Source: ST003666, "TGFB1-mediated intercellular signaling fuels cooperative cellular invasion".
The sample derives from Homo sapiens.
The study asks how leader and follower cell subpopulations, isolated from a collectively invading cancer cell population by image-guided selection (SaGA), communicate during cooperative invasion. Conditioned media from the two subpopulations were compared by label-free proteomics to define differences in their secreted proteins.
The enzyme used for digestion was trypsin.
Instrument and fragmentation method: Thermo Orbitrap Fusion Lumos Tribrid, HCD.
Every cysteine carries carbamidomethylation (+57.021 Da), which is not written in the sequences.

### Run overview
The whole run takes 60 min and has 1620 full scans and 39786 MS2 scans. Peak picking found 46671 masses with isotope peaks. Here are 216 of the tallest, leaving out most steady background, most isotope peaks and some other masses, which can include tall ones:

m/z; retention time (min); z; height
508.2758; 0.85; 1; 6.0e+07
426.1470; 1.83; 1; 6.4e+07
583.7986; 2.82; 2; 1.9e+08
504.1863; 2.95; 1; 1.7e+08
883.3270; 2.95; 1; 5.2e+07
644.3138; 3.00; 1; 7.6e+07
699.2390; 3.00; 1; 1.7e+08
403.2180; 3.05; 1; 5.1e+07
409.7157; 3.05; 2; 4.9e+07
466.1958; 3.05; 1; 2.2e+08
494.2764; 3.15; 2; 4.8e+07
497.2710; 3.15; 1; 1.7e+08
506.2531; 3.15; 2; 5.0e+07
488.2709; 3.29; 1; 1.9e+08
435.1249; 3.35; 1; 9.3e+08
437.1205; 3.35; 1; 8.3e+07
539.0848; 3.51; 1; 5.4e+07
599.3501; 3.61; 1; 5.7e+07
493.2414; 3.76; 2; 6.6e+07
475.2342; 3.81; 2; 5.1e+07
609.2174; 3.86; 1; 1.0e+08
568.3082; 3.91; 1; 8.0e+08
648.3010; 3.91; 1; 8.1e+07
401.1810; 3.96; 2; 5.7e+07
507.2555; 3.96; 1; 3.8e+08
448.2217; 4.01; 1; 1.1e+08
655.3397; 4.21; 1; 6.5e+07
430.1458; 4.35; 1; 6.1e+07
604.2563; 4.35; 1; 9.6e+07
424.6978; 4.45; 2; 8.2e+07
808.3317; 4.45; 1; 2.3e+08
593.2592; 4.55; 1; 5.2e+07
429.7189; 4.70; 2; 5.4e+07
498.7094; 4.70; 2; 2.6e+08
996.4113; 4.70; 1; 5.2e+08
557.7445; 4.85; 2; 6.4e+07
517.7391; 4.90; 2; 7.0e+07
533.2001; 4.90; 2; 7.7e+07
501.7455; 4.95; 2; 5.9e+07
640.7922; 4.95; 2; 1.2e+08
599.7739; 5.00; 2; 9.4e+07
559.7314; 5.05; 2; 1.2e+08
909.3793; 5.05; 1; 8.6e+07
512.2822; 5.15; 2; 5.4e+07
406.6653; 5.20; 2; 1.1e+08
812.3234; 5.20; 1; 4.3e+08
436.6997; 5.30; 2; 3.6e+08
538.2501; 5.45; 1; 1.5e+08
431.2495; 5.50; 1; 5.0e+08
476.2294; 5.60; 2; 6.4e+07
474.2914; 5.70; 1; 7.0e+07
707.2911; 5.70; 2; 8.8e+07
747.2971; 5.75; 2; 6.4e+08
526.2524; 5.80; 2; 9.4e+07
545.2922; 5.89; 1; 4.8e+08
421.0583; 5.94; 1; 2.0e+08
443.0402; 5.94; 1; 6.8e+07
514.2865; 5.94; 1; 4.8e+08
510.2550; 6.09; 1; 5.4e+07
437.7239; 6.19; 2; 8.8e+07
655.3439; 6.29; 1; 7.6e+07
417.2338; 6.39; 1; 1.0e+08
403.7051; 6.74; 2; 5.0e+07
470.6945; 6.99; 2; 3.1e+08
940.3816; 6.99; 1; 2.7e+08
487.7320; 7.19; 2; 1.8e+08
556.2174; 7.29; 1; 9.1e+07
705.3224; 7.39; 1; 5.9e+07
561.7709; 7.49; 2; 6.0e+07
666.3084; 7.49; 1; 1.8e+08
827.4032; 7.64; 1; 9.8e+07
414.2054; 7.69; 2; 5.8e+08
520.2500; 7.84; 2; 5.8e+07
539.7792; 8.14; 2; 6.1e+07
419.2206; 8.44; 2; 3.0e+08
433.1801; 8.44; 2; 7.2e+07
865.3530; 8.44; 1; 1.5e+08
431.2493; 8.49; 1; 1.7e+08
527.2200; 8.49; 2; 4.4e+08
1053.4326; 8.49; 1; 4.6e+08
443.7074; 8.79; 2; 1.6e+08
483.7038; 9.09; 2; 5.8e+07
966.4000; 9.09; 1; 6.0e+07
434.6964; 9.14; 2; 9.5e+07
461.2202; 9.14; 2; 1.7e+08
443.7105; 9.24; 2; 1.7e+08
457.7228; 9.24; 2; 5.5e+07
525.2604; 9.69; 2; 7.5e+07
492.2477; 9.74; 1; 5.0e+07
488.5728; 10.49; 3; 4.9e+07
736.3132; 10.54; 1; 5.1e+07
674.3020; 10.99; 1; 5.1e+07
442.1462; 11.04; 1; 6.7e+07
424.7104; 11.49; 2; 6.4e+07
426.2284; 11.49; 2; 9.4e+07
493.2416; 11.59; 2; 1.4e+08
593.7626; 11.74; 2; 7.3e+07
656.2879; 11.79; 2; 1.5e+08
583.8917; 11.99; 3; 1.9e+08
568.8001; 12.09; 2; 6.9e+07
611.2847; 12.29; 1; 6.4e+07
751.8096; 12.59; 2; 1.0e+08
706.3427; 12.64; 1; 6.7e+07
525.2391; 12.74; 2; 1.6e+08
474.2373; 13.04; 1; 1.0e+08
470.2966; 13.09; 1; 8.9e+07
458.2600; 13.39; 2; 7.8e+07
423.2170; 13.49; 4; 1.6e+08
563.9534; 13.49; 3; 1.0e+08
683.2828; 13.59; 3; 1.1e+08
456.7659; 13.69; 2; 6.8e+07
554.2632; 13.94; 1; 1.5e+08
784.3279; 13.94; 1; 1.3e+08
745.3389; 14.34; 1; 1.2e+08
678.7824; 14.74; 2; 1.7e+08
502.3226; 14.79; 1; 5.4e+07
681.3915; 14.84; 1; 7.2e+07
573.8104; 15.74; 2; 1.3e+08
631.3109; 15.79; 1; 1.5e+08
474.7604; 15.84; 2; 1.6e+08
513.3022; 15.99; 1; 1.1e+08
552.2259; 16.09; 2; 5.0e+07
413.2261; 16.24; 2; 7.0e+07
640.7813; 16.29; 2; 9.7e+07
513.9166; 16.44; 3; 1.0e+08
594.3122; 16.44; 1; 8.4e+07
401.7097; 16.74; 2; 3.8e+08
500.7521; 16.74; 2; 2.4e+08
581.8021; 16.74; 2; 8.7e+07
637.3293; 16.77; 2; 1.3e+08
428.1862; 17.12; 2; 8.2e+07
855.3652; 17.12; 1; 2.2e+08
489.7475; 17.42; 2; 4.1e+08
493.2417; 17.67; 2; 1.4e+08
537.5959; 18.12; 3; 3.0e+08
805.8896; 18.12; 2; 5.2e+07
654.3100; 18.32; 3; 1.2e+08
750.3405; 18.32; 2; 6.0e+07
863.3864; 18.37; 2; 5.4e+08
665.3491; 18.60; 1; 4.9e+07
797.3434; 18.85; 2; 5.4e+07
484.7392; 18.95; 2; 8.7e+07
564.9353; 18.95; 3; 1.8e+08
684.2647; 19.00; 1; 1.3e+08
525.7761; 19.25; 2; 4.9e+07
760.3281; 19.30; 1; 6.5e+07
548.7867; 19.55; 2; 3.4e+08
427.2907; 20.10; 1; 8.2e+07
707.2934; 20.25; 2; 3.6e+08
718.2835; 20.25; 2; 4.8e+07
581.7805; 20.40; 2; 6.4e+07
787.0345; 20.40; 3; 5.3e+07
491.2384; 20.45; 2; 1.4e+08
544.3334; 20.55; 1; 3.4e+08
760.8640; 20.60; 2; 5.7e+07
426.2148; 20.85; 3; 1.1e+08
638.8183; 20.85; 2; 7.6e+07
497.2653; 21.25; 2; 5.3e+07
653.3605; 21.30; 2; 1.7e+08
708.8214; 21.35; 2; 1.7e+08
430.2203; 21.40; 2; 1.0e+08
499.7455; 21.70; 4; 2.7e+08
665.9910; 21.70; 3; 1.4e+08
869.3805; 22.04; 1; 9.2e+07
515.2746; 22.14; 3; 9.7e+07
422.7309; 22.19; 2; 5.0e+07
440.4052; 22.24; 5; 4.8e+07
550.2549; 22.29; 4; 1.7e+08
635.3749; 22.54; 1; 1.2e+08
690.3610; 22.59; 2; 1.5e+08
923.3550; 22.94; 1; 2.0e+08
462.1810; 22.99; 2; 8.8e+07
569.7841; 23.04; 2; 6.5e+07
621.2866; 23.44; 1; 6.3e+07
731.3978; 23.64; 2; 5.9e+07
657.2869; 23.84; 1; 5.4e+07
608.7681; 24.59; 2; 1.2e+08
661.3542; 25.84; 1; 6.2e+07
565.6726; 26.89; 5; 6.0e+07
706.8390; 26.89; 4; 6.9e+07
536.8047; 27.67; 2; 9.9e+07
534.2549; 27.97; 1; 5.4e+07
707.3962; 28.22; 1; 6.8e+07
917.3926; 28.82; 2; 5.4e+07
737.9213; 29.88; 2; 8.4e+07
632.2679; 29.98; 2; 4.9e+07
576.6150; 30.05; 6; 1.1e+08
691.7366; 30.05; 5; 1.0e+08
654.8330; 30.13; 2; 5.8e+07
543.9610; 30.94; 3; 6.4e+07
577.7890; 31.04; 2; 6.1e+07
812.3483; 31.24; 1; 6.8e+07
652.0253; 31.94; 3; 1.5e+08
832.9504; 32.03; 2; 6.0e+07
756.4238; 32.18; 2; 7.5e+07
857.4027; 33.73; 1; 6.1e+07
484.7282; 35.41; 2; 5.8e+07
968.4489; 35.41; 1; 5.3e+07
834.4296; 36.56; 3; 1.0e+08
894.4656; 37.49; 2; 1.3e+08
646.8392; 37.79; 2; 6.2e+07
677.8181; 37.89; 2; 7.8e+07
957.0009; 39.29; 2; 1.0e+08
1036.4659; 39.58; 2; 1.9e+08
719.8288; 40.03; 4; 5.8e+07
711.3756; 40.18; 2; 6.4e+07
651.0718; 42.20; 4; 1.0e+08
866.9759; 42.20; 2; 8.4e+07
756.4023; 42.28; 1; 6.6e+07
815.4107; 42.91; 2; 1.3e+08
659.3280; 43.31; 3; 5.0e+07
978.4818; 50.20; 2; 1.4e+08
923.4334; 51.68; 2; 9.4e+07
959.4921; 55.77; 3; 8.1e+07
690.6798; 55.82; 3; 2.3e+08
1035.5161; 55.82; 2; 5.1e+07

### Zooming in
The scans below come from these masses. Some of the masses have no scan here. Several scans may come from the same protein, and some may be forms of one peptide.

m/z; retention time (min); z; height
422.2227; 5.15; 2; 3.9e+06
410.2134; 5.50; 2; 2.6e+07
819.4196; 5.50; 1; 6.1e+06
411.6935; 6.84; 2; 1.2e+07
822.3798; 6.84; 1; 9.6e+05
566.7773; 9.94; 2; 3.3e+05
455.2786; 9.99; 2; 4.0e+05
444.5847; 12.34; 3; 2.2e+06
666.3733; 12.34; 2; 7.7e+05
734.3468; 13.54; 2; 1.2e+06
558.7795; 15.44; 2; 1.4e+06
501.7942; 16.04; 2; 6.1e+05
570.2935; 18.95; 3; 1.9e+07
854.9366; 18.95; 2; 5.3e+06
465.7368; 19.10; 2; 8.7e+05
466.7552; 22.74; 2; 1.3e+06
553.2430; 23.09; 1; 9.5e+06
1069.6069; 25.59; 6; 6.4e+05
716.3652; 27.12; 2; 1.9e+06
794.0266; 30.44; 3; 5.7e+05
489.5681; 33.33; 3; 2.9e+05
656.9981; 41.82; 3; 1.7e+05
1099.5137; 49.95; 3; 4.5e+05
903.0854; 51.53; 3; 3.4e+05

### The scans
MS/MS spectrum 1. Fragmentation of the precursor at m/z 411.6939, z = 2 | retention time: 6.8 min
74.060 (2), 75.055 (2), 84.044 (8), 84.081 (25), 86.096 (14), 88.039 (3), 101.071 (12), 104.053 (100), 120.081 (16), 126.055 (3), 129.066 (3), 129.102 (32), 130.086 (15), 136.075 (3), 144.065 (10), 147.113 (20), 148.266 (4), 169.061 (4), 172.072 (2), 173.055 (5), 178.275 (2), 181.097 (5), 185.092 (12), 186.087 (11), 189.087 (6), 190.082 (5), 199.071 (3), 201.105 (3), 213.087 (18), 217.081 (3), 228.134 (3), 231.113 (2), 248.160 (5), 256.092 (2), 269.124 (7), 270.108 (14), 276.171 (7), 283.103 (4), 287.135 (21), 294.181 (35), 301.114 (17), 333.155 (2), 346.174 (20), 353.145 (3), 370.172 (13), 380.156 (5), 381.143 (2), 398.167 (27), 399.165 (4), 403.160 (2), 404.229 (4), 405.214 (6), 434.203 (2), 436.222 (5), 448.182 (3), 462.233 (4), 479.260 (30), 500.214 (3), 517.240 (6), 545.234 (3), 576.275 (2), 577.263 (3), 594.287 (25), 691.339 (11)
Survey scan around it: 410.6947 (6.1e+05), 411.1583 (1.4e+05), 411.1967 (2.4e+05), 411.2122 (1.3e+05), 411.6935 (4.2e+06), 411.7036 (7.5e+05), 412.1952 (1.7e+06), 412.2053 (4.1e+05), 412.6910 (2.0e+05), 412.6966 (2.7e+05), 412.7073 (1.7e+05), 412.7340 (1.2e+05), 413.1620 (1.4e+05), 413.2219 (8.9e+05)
What each peak is: y1 +K = 147.113, y2 +F = 294.181, y4 +GQ = 479.260, y5 +D = 594.287, y6 +P = 691.339, y6 2+ = 346.174, y1-H2O = 129.102, y1-NH3 = 130.086, y2-H2O = 276.171, y3-H2O = 404.229, y3-NH3 = 405.214, y4-NH3 = 462.233, y5-H2O = 576.275, y5-NH3 = 577.263, a2 = 201.105, int. DG = 173.055, int. PD-CO = 185.092, int. GQ = 186.087, int. PD = 213.087, int. PDG = 270.108, int. DGQ = 301.114, int. GQF = 333.155, int. PDGQ = 398.167, int. DGQF = 448.182, int. PDGQF = 545.234, imm(Q-NH3) = 84.044, imm(K-NH3) = 84.081, imm(D) = 88.039, imm(Q) = 101.071, imm(M) = 104.053, imm(F) = 120.081
Likeliest peptide: MPDGQFK
Match confidence: confident, 99%

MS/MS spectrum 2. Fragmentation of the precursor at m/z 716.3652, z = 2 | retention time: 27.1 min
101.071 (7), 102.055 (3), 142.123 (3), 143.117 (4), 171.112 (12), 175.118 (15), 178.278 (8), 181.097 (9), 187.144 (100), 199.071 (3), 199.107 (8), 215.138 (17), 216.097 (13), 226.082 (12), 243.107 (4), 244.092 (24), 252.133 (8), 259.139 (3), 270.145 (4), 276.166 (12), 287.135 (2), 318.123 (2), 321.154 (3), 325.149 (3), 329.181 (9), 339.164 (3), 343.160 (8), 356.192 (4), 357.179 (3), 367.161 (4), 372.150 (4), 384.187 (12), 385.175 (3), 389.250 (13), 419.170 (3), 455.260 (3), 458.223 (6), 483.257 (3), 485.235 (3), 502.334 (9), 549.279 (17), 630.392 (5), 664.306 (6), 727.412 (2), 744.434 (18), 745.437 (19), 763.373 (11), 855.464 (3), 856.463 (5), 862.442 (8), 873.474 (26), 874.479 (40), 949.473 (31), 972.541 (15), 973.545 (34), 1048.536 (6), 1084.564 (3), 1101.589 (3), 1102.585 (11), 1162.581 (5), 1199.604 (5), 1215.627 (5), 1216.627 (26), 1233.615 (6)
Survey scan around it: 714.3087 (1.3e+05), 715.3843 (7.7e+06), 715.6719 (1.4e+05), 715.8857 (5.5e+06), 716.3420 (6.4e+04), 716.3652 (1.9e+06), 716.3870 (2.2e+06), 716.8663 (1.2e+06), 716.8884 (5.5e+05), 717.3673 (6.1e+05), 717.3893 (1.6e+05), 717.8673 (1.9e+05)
What each peak is: y1 +R = 175.118, y4 +LTC = 549.279, y5 +D = 664.306, y6 +V = 763.373, y7 +V = 862.442, y8 +S = 949.473, y9 +V = 1048.536, y10 +N = 1162.581, y11 +A = 1233.615, b2 +PT = 199.107, b3 +A = 270.145, b4 +N = 384.187, b5 +V = 483.257, y2-NH3 = 318.123, y3-NH3 = 419.170, b2-H2O = 181.097, b3-H2O = 252.133, b4-NH3 = 367.161, a2 = 171.112, a4 = 356.192, a5 = 455.260, int. TAN = 287.135
Likeliest peptide: PTANVSVVDLTCR
Match confidence: confident, 98%

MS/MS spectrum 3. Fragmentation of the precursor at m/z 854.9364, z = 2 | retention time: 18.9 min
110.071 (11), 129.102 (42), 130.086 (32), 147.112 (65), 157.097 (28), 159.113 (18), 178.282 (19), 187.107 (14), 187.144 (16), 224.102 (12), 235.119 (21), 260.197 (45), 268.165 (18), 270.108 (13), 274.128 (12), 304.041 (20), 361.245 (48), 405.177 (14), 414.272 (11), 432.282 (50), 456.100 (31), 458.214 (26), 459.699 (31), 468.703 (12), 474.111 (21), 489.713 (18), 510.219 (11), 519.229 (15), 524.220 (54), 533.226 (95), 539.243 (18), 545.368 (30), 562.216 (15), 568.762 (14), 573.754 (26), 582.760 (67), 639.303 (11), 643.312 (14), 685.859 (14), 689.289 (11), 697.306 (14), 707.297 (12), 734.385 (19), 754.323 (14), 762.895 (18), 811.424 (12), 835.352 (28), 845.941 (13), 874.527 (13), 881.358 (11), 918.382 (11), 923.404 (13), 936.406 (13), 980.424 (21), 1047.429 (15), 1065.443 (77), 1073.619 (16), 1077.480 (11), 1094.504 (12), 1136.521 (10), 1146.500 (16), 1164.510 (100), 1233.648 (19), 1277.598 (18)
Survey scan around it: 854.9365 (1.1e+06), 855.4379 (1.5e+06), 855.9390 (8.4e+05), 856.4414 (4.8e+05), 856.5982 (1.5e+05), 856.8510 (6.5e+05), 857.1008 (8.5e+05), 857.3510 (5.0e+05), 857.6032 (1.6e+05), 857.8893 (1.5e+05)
What each peak is: y1 +K = 147.112, y2 +L = 260.197, y3 +T = 361.245, y4 +A = 432.282, y5 +I = 545.368, y8 +TEV = 874.527, y10 +AQ = 1073.619, y11 +C = 1233.648, y12 2+ +H = 685.859, y13 2+ +P = 734.385, y14 2+ +G = 762.895, y15 2+ +P = 811.424, b7 = 707.297, b8 +Q = 835.352, b9 +T = 936.406, b9 2+ = 468.703, b10 +E = 1065.443, b10 2+ = 533.226, b11 +V = 1164.510, b11 2+ = 582.760, b12 +I = 1277.598, b12 2+ = 639.303, y1-H2O = 129.102, y1-NH3 = 130.086, y4-H2O = 414.272, b3-H2O = 224.102, b5-H2O = 458.214, b7-H2O = 689.289, b9-H2O = 918.382, b9-H2O 2+ = 459.699, b10-H2O = 1047.429, b10-H2O 2+ = 524.220, b11-H2O = 1146.500, b11-H2O 2+ = 573.754, a2 = 157.097, a11 = 1136.521, parent-H2O 2+ = 845.941, int. PH = 235.119, imm(H) = 110.071
Likeliest peptide: SPGPHCAQTEVIATLK
Match confidence: confident, 99%

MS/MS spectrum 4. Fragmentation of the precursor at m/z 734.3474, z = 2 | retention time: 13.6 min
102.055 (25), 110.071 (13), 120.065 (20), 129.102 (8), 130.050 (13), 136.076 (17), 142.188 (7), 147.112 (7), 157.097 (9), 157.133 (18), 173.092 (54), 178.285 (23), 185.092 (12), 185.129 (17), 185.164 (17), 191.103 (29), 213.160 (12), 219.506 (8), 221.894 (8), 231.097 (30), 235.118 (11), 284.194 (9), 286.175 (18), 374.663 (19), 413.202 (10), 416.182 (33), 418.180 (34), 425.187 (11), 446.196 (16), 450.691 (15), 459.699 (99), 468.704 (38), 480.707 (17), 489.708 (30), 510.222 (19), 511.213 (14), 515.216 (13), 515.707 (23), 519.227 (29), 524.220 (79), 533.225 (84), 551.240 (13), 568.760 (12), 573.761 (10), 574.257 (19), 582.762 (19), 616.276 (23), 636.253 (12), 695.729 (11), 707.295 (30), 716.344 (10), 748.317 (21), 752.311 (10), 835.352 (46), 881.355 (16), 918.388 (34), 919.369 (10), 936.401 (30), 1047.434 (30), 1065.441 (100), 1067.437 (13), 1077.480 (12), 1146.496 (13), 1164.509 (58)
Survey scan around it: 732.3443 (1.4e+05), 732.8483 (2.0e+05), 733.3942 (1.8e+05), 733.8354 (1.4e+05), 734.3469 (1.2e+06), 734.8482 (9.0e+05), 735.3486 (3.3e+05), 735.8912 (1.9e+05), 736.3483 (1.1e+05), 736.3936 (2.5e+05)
Against scan 3, this peptide measures about 241.18 Da lighter. The peaks in common include that scan's b7, b8, b9, b9 2+, b10, b10 2+, b11 and b11 2+. Moved by the same mass: that scan's y3 to 120.065 (y1 here), y4 to 191.103 (y2 here).
What each peak is: y1 +T = 120.065, y2 +A = 191.103, b2 +SP = 185.092, b6 = 636.253, b7 +A = 707.295, b8 +Q = 835.352, b8 2+ = 418.180, b9 +T = 936.401, b9 2+ = 468.704, b10 +E = 1065.441, b10 2+ = 533.225, b11 +V = 1164.509, b11 2+ = 582.762, y1-H2O = 102.055, y2-H2O = 173.092, y3-H2O = 286.175, b9-H2O = 918.388, b9-NH3 = 919.369, b9-H2O 2+ = 459.699, b10-H2O = 1047.434, b10-H2O 2+ = 524.220, b11-H2O = 1146.496, a2 = 157.097, int. IA-CO = 157.133, int. IA = 185.129, int. VI-CO = 185.164, int. VI = 213.160, int. TE = 231.097, int. PH = 235.118, imm(H) = 110.071
Likeliest peptide: SPGPHCAQTEVIAT
Match confidence: confident, 99%

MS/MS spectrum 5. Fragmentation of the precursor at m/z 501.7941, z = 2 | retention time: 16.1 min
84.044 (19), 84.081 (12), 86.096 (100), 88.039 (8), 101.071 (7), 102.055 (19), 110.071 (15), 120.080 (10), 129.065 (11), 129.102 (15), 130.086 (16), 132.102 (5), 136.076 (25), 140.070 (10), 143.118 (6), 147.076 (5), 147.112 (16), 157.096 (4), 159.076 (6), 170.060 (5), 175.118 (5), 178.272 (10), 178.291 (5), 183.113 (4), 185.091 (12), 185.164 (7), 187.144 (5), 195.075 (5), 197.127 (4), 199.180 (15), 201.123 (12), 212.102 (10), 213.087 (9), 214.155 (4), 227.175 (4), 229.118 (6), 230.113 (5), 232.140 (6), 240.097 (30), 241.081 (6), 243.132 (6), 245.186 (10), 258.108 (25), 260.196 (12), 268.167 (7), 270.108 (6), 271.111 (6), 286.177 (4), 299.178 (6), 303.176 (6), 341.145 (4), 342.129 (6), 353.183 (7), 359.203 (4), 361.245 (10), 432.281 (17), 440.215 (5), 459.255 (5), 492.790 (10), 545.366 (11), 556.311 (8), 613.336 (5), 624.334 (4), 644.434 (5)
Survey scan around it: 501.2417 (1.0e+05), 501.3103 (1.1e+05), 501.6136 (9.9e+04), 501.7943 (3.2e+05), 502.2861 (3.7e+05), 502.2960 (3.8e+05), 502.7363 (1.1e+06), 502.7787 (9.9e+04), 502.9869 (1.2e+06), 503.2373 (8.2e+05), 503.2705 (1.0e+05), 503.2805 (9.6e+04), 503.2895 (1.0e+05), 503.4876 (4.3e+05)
Against scan 3, this peptide measures about 706.28 Da lighter. Shared peaks include that scan's y1, y2, y3, y4 and y5.
What each peak is: y1 +K = 147.112, y2 +L = 260.196, y3 +T = 361.245, y4 +A = 432.281, y5 +I = 545.366, y6 +V = 644.434, b2 +QT = 230.113, y1-H2O = 129.102, y1-NH3 = 130.086, b2-H2O = 212.102, b2-NH3 = 213.087, b3-H2O = 341.145, b3-NH3 = 342.129, b4-H2O = 440.215, b6-H2O = 624.334, a1 = 101.071, parent-H2O 2+ = 492.790, int. IAT-H2O = 268.167, int. IAT = 286.177, imm(E-H2O) = 84.044, imm(K-NH3) = 84.081, imm(L/I) = 86.096, imm(E) = 102.055
Likeliest peptide: QTEVIATLK
Match confidence: confident, 99%

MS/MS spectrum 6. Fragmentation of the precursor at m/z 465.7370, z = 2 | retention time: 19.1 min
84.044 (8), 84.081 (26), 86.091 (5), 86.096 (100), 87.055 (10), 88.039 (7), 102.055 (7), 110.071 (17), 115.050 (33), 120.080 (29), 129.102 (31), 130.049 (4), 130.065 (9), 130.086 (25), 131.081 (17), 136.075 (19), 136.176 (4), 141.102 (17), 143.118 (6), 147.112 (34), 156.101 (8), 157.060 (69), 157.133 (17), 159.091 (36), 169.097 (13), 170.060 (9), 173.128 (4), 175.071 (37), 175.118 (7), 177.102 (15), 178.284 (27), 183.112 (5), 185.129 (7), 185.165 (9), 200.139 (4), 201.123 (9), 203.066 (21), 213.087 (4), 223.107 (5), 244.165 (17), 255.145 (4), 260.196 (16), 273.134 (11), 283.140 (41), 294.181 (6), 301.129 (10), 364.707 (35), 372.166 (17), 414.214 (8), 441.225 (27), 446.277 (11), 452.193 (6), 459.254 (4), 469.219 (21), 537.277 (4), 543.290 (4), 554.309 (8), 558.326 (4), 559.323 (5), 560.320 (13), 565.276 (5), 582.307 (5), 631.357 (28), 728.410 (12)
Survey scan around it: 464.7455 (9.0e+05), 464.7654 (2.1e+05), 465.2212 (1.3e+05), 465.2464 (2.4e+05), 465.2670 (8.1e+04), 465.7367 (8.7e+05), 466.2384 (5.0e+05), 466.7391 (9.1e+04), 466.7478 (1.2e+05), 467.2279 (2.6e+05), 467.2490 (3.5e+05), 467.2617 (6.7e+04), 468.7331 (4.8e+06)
What each peak is: y1 +K = 147.112, y2 +L = 260.196, y3 +W = 446.277, y4 +N = 560.320, y5 +A = 631.357, y6 +P = 728.410, y6 2+ = 364.707, b2 +SD = 203.066, y1-H2O = 129.102, y1-NH3 = 130.086, y4-NH3 = 543.290, a2 = 175.071, int. PAN = 283.140, int. ANW = 372.166, int. NWL = 414.214, int. PANW = 469.219, int. PANWL = 582.307, imm(K-NH3) = 84.081, imm(L/I) = 86.096, imm(N) = 87.055, imm(D) = 88.039, imm(W) = 159.091
Likeliest peptide: SDPANWLK
Match confidence: confident, 99%

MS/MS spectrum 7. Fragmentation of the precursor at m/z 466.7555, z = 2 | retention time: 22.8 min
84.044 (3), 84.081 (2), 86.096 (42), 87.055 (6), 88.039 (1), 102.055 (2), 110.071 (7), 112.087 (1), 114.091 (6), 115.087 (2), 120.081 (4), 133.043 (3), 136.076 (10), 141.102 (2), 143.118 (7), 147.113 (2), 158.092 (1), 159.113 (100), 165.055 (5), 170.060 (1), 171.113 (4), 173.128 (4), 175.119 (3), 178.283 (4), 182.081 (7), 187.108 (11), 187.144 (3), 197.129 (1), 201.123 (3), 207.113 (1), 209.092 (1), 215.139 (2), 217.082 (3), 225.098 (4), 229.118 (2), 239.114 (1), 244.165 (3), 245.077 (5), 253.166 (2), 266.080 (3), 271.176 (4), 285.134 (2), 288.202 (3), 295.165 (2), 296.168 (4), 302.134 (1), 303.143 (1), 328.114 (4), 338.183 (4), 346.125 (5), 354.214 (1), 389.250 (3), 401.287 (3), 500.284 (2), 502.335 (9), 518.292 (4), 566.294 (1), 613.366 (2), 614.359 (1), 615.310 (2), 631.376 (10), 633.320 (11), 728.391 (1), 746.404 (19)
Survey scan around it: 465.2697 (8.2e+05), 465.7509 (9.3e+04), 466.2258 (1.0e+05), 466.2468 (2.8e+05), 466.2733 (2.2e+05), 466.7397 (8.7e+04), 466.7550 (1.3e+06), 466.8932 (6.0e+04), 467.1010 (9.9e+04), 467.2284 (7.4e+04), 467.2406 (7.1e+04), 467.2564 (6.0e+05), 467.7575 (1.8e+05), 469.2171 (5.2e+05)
What each peak is: y2 +RL = 288.202, y3 +L = 401.287, y4 +T = 502.335, y5 +E = 631.376, y6 +D = 746.404, b2 +SV = 187.108, b3 +D = 302.134, y1-H2O = 114.091, y2-NH3 = 271.176, y5-H2O = 613.366, y6-H2O = 728.391, a2 = 159.113, int. TL-CO = 187.144, int. TL-H2O = 197.129, int. TL = 215.139, int. DE-CO = 217.082, int. DE = 245.077, int. DET-H2O = 328.114, int. DET = 346.125, int. ETLR = 500.284, imm(E-H2O) = 84.044, imm(L/I) = 86.096, imm(D) = 88.039, imm(E) = 102.055, imm(R-NH3) = 112.087
Likeliest peptide: SVDETLRL
Match confidence: confident, 99%

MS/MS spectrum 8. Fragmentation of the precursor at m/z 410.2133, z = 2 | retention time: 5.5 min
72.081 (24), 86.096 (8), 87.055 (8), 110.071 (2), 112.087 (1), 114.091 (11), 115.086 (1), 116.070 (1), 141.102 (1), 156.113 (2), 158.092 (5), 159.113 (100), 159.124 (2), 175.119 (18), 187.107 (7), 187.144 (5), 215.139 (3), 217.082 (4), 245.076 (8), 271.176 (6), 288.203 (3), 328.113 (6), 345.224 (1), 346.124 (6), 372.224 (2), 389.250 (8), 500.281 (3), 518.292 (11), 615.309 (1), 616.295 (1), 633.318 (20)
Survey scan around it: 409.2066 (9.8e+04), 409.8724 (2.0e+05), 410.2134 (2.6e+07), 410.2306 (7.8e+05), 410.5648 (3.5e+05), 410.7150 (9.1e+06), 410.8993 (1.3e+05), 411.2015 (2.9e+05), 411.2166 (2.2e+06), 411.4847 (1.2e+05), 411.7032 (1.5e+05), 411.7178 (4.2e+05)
Relative to scan 7, the neutral mass is about 113.08 Da lighter. Recurring here: that scan's b2. Shifted by that mass: that scan's y2 to 175.119 (y1 here), y3 to 288.203 (y2 here), y4 to 389.250 (y3 here), y5 to 518.292 (y4 here), y6 to 633.318 (y5 here).
What each peak is: y1 +R = 175.119, y2 +L = 288.203, y3 +T = 389.250, y4 +E = 518.292, y5 +D = 633.318, b2 +SV = 187.107, y1-NH3 = 158.092, y2-NH3 = 271.176, y3-NH3 = 372.224, y4-H2O = 500.281, y5-H2O = 615.309, y5-NH3 = 616.295, a2 = 159.113, int. TL-CO = 187.144, int. TL = 215.139, int. DE-CO = 217.082, int. DE = 245.076, int. DET-H2O = 328.113, int. DET = 346.124, imm(V) = 72.081, imm(L/I) = 86.096, imm(R-NH3) = 112.087
Likeliest peptide: SVDETLR
Match confidence: confident, 99%

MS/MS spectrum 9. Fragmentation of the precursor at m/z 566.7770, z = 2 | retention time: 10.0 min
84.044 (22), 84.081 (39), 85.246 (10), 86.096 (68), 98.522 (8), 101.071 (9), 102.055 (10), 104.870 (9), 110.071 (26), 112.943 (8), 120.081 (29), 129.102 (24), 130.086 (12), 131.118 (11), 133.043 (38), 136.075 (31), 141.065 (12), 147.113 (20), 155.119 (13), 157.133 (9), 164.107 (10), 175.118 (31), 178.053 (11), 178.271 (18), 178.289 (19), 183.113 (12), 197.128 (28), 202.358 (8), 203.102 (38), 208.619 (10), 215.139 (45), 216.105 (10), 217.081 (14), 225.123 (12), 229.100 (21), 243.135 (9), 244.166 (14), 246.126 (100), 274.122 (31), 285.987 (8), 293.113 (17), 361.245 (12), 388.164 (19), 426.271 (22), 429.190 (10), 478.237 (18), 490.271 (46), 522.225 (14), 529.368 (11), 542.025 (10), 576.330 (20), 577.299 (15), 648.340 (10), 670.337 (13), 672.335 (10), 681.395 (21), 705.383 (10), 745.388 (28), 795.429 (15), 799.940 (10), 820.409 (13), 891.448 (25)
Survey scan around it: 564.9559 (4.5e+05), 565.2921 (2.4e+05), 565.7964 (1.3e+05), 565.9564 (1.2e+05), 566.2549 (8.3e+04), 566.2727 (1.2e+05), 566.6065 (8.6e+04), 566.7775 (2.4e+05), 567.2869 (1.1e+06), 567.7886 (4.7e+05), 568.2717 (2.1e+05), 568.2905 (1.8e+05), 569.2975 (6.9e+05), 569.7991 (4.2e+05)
What each peak is: y1 +K = 147.113, y4 +PM[+15.9949]V = 490.271, y5 +S = 577.299, y6 +A = 648.340, y7 +P = 745.388, b2 +CL = 274.122, b3 +N = 388.164, y1-H2O = 129.102, y1-NH3 = 130.086, y4-CH4SO = 426.271, y7-CH4SO = 681.395, a1 = 133.043, a2 = 246.126, imm(K-NH3) = 84.081, imm(L/I) = 86.096
Likeliest peptide: CLNPASPM[+15.9949]VK
Match confidence: fairly confident, 95%
Alternatives: CLNPASP[+15.9949]MVK [doubtful, 5%]

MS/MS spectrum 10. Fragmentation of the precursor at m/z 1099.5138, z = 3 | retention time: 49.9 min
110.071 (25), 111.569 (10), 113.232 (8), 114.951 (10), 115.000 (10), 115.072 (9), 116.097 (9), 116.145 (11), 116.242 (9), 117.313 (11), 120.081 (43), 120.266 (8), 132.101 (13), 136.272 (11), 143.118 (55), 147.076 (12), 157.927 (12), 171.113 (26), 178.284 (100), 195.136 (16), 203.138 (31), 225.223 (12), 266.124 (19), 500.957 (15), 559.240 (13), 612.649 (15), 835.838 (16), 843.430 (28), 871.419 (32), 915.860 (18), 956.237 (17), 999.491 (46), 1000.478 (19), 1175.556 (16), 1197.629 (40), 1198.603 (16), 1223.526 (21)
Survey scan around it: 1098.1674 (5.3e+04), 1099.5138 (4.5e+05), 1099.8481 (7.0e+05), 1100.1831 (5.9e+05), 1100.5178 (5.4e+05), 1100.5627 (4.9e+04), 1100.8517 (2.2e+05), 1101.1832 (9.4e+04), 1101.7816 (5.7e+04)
What each peak is: y1 +L = 132.101, y2 +A = 203.138, b2 +GI = 171.113, b8 = 871.419, b9 +Q = 999.491, b11 +VV = 1197.629, b23-NH3 2+ = 1223.526, a2 = 143.118, a8 = 843.430, int. HQ = 266.124, imm(H) = 110.071, imm(F) = 120.081
Likeliest peptide: GILGYTEHQVVSSDFNSDTHSSTFDAGAGIAL
Match confidence: tentative, 60%
Alternatives: something unlisted [tentative, 40%]

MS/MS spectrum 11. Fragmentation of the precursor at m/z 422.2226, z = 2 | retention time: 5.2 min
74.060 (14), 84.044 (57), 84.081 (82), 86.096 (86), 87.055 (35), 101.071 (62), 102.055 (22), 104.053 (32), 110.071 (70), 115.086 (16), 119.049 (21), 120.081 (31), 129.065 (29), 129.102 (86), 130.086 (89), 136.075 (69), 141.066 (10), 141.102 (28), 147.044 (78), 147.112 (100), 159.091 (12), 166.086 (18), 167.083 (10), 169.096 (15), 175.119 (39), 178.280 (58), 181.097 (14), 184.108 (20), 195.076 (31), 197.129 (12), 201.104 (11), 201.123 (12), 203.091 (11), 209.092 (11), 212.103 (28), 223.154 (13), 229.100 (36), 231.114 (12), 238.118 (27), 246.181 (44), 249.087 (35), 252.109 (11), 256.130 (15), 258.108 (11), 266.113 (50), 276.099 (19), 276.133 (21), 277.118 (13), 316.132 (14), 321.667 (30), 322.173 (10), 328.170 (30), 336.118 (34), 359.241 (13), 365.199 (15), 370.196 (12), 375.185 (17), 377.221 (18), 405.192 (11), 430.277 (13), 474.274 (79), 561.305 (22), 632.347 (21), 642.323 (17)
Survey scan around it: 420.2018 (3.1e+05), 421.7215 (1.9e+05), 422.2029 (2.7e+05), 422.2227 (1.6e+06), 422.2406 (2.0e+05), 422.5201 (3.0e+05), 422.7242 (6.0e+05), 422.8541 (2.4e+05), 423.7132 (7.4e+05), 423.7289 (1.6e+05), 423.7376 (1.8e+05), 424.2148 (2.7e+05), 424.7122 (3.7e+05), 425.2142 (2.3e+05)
What each peak is: y1 +K = 147.112, y2 +V = 246.181, y3 +M = 377.221, y4 +P = 474.274, y5 +S = 561.305, y6 +A = 632.347, y7 2+ +P = 365.199, b2 +NP = 212.103, y1-H2O = 129.102, y1-NH3 = 130.086, b2-NH3 = 195.076, b3-NH3 = 266.113, a1 = 87.055, a2 = 184.108, int. PAS-H2O = 238.118, int. PAS = 256.130, int. SPM = 316.132, int. PMV = 328.170, imm(K-NH3) = 84.081, imm(M) = 104.053
Likeliest peptide: NPASPMVK
Match confidence: confident, 99%

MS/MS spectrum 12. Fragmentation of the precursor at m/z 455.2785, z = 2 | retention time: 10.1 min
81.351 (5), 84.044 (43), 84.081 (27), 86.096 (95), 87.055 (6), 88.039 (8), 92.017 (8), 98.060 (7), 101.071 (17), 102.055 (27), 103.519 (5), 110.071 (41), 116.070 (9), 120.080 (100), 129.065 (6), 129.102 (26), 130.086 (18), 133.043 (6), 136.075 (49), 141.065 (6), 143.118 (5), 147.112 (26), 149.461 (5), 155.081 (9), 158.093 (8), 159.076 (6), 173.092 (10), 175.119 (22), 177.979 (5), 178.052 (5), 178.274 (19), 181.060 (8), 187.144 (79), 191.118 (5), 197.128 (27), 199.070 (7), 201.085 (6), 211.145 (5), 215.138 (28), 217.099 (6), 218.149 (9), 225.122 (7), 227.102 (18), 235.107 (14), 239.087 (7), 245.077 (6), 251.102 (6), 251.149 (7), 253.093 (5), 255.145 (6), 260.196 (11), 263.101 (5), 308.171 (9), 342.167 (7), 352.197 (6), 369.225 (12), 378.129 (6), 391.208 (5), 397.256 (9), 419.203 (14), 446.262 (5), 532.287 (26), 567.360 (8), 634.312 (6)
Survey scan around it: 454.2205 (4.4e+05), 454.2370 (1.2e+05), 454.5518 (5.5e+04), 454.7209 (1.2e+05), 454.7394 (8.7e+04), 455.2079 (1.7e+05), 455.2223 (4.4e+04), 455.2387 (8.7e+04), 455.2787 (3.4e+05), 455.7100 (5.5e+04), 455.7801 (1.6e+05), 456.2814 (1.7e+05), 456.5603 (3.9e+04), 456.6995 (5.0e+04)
What each peak is: y1 +K = 147.112, y2 +L = 260.196, y3 +H = 397.256, y5 +GI = 567.360, b2 +TL = 215.138, y1-H2O = 129.102, y1-NH3 = 130.086, b2-H2O = 197.128, a2 = 187.144, int. GIH = 308.171, imm(Q-NH3) = 84.044, imm(K-NH3) = 84.081, imm(L/I) = 86.096, imm(Q) = 101.071, imm(H) = 110.071
Likeliest peptide: TLQGIHLK
Match confidence: confident, 98%

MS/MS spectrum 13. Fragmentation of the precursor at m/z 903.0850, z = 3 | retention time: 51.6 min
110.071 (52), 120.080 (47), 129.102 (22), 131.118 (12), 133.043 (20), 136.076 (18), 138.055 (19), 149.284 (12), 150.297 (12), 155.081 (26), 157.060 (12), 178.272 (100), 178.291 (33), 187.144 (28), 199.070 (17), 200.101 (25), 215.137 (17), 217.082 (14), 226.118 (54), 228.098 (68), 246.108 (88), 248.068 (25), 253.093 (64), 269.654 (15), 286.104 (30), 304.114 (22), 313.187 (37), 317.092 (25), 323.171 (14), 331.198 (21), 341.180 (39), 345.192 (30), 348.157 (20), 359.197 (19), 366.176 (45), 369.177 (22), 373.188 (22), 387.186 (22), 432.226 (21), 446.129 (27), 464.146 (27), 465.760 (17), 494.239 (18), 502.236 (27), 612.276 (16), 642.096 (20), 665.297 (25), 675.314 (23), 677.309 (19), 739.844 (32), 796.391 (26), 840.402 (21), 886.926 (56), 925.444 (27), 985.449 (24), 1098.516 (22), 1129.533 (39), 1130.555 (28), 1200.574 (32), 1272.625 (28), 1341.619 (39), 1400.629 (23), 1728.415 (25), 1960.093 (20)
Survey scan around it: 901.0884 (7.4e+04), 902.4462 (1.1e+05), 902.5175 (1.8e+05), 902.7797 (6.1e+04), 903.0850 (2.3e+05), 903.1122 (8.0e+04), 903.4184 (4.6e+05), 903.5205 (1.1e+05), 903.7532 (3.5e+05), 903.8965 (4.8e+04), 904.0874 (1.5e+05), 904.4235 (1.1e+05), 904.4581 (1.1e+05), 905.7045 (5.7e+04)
What each peak is: y3 +HLY = 432.226, y5 +NE = 675.314, y7 +HL = 925.444, y9 +GF = 1129.533, y10 +A = 1200.574, y16 2+ = 886.926, b3 +SGT = 246.108, b4 +I = 359.197, b3-H2O = 228.098, b4-H2O = 341.180, a4 = 331.198, int. AAG = 200.101, int. PGA = 226.118, int. SSE-H2O = 286.104, int. SSE = 304.114, int. AFE = 348.157, int. PGAF = 373.188, int. CSSE = 464.146, int. HLNE = 494.239, imm(H) = 110.071, imm(F) = 120.080, imm(C(cam)) = 133.043, imm(Y) = 136.076
Likeliest peptide: SGTICSSELPGAFEAAGFHLNEHLY
Match confidence: fairly confident, 90%

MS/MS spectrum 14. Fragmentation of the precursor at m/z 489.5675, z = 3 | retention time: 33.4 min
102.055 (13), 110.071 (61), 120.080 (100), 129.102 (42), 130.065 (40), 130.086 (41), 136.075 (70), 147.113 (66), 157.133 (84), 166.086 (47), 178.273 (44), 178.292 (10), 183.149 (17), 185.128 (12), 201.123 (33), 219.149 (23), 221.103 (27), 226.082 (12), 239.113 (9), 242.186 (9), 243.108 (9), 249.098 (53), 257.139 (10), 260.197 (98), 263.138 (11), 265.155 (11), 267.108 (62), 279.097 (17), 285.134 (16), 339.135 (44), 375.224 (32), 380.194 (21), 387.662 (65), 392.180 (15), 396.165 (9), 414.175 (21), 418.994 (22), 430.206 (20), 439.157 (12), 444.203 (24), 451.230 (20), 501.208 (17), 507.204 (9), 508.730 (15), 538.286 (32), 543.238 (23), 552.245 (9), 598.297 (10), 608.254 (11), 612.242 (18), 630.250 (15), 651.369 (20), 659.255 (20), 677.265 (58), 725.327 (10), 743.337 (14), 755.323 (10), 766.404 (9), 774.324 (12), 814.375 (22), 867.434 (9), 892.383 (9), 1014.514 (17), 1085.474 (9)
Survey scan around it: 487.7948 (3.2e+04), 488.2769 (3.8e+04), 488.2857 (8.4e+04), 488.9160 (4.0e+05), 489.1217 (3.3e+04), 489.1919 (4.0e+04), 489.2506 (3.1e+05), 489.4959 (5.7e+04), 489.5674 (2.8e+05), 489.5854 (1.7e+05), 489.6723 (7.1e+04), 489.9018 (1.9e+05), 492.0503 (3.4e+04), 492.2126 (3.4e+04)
What each peak is: y1 +F = 166.086, y2 +V = 265.155, b2 +HT = 239.113, b6 = 677.265, b6 2+ = 339.135, b7 +P = 774.324, b7 2+ = 387.662, b8 2+ +L = 444.203, b9 2+ +E = 508.730, b10 2+ +S = 552.245, b2-H2O = 221.103, b6-H2O = 659.255, b10-H2O = 1085.474, b10-H2O 2+ = 543.238, int. HEGD = 439.157, imm(E) = 102.055, imm(H) = 110.071, imm(F) = 120.080
Likeliest peptide: HTHEGDPLESVVF
Match confidence: confident, 99%

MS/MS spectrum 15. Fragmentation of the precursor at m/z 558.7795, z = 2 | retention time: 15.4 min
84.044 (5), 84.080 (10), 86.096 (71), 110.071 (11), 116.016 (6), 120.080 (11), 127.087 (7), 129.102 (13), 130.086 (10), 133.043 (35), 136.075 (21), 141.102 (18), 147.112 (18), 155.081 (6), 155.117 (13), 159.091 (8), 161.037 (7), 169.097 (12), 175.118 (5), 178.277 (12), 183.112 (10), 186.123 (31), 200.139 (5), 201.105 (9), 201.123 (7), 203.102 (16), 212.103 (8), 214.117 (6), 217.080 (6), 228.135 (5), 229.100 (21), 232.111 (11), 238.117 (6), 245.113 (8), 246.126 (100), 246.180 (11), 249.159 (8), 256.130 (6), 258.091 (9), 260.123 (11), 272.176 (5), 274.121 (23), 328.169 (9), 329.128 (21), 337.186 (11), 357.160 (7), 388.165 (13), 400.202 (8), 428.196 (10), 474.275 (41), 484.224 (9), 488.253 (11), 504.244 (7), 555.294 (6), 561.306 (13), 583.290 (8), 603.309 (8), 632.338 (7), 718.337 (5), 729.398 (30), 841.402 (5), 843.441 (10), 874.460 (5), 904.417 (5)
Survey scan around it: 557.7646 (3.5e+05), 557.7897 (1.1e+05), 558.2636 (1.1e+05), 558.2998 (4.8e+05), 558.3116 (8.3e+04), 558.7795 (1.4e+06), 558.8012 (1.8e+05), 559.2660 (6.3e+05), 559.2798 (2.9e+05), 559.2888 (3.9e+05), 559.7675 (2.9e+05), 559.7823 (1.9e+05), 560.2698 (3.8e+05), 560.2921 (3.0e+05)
Compared with scan 9, this peptide measures about 16.00 Da lighter. Recurring here: that scan's b2, b3 and y1. Shifted by that mass: scan 9's y4 to 474.275, y5 to 561.306, y6 to 632.338, y7 to 729.398.
What each peak is: y1 +K = 147.112, y2 +V = 246.180, y4 +PM = 474.275, y5 +S = 561.306, y6 +A = 632.338, y7 +P = 729.398, y8 +N = 843.441, b2 +CL = 274.121, b3 +N = 388.165, y1-H2O = 129.102, y1-NH3 = 130.086, a1 = 133.043, a2 = 246.126, int. PA-CO = 141.102, int. PA = 169.097, int. LN-CO = 200.139, int. PM-CO = 201.105, int. NP = 212.103, int. LN = 228.135, int. PM = 229.100, int. PAS-H2O = 238.117, int. PAS = 256.130, int. PMV = 328.169, int. PASPM = 484.224, int. PASPMV = 583.290, imm(K-NH3) = 84.080, imm(L/I) = 86.096
Likeliest peptide: CLNPASPMVK
Match confidence: confident, 99%

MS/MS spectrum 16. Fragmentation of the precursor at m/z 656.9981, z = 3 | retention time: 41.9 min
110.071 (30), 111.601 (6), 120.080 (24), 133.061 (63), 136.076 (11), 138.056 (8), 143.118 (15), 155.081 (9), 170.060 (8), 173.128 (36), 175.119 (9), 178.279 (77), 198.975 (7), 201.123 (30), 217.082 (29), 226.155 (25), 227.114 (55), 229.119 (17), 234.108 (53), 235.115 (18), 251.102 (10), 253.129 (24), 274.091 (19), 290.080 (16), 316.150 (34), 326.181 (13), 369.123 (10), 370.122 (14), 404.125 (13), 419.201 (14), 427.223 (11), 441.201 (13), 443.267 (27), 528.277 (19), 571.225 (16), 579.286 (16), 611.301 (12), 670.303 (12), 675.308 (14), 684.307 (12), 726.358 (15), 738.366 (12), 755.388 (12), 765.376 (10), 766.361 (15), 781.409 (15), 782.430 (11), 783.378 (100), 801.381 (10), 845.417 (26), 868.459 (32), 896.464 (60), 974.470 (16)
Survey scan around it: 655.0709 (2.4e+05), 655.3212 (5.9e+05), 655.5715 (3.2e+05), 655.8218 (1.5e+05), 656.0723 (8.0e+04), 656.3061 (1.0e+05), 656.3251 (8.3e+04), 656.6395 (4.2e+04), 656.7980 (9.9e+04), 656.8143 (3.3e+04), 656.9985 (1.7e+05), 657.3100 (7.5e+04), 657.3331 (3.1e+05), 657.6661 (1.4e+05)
What each peak is: y2 +HA = 227.114, y3 +V = 326.181, y4 +T = 427.223, y5 +T = 528.277, y6 +M[+15.9949] = 675.308, y8 +GL = 845.417, y9 +E = 974.470, b5 = 579.286, b6 +F = 726.358, b7 +G = 783.378, b8 +I = 896.464, y15-H2O 2+ = 801.381, b7-H2O = 765.376, b7-NH3 = 766.361, a7 = 755.388, imm(H) = 110.071, imm(F) = 120.080
Likeliest peptide: VIHDNFGIVEGLM[+15.9949]TTVHA
Match confidence: confident, 99%

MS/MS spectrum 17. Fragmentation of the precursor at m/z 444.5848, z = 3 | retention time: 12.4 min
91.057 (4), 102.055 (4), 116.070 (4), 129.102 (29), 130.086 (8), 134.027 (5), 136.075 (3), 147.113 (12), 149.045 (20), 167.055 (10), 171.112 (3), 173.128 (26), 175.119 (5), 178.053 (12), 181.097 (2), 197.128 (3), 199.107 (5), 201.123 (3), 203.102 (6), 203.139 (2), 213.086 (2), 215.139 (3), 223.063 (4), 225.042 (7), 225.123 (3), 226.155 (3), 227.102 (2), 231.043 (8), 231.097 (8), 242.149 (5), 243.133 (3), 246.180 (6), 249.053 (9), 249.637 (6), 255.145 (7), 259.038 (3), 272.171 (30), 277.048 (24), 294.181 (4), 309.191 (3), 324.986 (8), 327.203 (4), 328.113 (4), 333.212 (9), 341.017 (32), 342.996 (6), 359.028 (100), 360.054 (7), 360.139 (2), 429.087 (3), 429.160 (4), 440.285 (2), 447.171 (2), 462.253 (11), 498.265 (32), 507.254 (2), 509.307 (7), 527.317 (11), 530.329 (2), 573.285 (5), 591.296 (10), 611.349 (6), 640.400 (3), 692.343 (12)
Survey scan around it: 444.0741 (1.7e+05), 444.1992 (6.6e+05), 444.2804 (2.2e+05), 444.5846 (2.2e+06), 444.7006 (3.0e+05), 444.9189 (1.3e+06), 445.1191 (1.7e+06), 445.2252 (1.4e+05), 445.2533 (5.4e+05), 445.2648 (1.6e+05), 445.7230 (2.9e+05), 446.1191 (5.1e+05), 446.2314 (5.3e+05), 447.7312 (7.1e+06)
What each peak is: y1 +K = 147.113, y2 +V = 246.180, y3 +S = 333.212, y4 +E = 462.253, y5 +E = 591.296, y6 +T = 692.343, b2 +SL = 201.123, b5 +KPT = 527.317, b6 +L = 640.400, y1-H2O = 129.102, y1-NH3 = 130.086, y5-H2O = 573.285, b5-H2O = 509.307, a2 = 173.128, int. KPT-H2O = 309.191, int. KPT = 327.203, int. TEE = 360.139, int. LKPT = 440.285, int. TEES = 447.171, imm(E) = 102.055
Likeliest peptide: SLKPTLTEESVK
Match confidence: confident, 99%

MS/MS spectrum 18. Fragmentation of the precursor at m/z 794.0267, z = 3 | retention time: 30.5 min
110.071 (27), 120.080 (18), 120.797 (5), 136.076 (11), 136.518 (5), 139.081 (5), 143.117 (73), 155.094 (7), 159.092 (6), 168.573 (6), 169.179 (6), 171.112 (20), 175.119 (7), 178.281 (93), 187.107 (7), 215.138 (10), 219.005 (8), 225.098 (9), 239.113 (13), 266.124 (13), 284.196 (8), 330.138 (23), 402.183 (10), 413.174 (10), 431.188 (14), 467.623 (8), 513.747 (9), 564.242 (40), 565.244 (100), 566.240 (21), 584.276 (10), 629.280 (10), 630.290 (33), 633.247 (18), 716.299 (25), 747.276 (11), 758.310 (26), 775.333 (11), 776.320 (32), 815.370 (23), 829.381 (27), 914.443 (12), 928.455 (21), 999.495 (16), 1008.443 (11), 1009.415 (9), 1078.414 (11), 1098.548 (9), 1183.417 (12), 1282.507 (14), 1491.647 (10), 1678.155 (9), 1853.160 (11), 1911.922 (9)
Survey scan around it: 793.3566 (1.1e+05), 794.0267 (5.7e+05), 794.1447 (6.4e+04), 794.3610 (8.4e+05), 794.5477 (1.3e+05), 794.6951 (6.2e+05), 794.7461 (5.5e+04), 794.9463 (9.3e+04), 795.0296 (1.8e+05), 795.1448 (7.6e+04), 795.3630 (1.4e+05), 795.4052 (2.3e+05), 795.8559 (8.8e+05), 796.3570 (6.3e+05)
What each peak is: y3 +HSS = 330.138, y4 +T = 431.188, y6 +SD = 633.247, y7 +N = 747.276, y12 = 1282.507, b2 +GI = 171.112, b3 +L = 284.196, b9 = 999.495, b10 +V = 1098.548, y4-H2O = 413.174, y10-H2O = 1078.414, y14-H2O = 1491.647, a2 = 143.117, imm(H) = 110.071, imm(F) = 120.080, imm(Y) = 136.076
Likeliest peptide: GILGYTEHQVVSSDFNSDTHSS
Match confidence: fairly confident, 90%

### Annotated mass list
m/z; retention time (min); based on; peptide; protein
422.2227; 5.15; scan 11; NPASPMVK; CXCL2
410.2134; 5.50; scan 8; SVDETLR; PRDX1 (or a close relative)
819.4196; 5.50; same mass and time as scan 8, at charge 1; SVDETLR; PRDX1 (or a close relative)
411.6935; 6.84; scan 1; MPDGQFK; PRDX1
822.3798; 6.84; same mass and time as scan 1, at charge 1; MPDGQFK; PRDX1
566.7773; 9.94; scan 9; CLNPASPM[+15.9949]VK (site uncertain); CXCL2
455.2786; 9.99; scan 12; TLQGIHLK; CXCL2 (or a close relative)
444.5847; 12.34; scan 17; SLKPTLTEESVK; CDH2
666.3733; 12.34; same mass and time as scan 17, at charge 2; SLKPTLTEESVK; CDH2
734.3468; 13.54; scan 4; SPGPHCAQTEVIAT; CXCL2 (or a close relative)
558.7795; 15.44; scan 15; CLNPASPMVK; CXCL2
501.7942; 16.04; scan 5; QTEVIATLK; CXCL2 (or a close relative)
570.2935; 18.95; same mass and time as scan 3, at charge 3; SPGPHCAQTEVIATLK; CXCL2 (or a close relative)
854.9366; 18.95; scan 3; SPGPHCAQTEVIATLK; CXCL2 (or a close relative)
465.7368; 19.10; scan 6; SDPANWLK; CDH2
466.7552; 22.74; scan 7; SVDETLRL; PRDX1 (or a close relative)
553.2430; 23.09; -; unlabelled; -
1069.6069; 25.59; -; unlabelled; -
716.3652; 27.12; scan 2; PTANVSVVDLTCR; GAPDH
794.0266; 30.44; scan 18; GILGYTEHQVVSSDFNSDTHSS; GAPDH
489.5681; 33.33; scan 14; HTHEGDPLESVVF; TWF2
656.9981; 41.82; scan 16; VIHDNFGIVEGLM[+15.9949]TTVHA; GAPDH
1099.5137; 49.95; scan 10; GILGYTEHQVVSSDFNSDTHSSTFDAGAGIAL (uncertain); GAPDH, if the peptide is right
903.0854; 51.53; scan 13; SGTICSSELPGAFEAAGFHLNEHLY; CAPNS1

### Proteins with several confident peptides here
- Scans 1, 7 and 8: 3 peptides of Peroxiredoxin-1 (PRDX1, Q06830). These scans cover residues 21-27 and 152-159 of its 199 residues. 2 of the peptides could also come from a close relative.
- Scans 2, 16 and 18: 3 peptides of Glyceraldehyde-3-phosphate dehydrogenase (GAPDH, P04406). These scans cover residues 163-180, 236-248 and 272-293 of its 335 residues. Scan 10 may belong here too.
- Scans 3, 4, 5, 9, 11, 12 and 15: 6 peptides of C-X-C motif chemokine 2 (CXCL2, P19875). These scans cover residues 48-55, 64-79 and 85-94 of its 107 residues. 4 of the peptides could also come from a close relative.
- Scans 6 and 17: 2 peptides of Cadherin-2 (CDH2, P19022). These scans cover residues 122-133 and 538-545 of its 906 residues.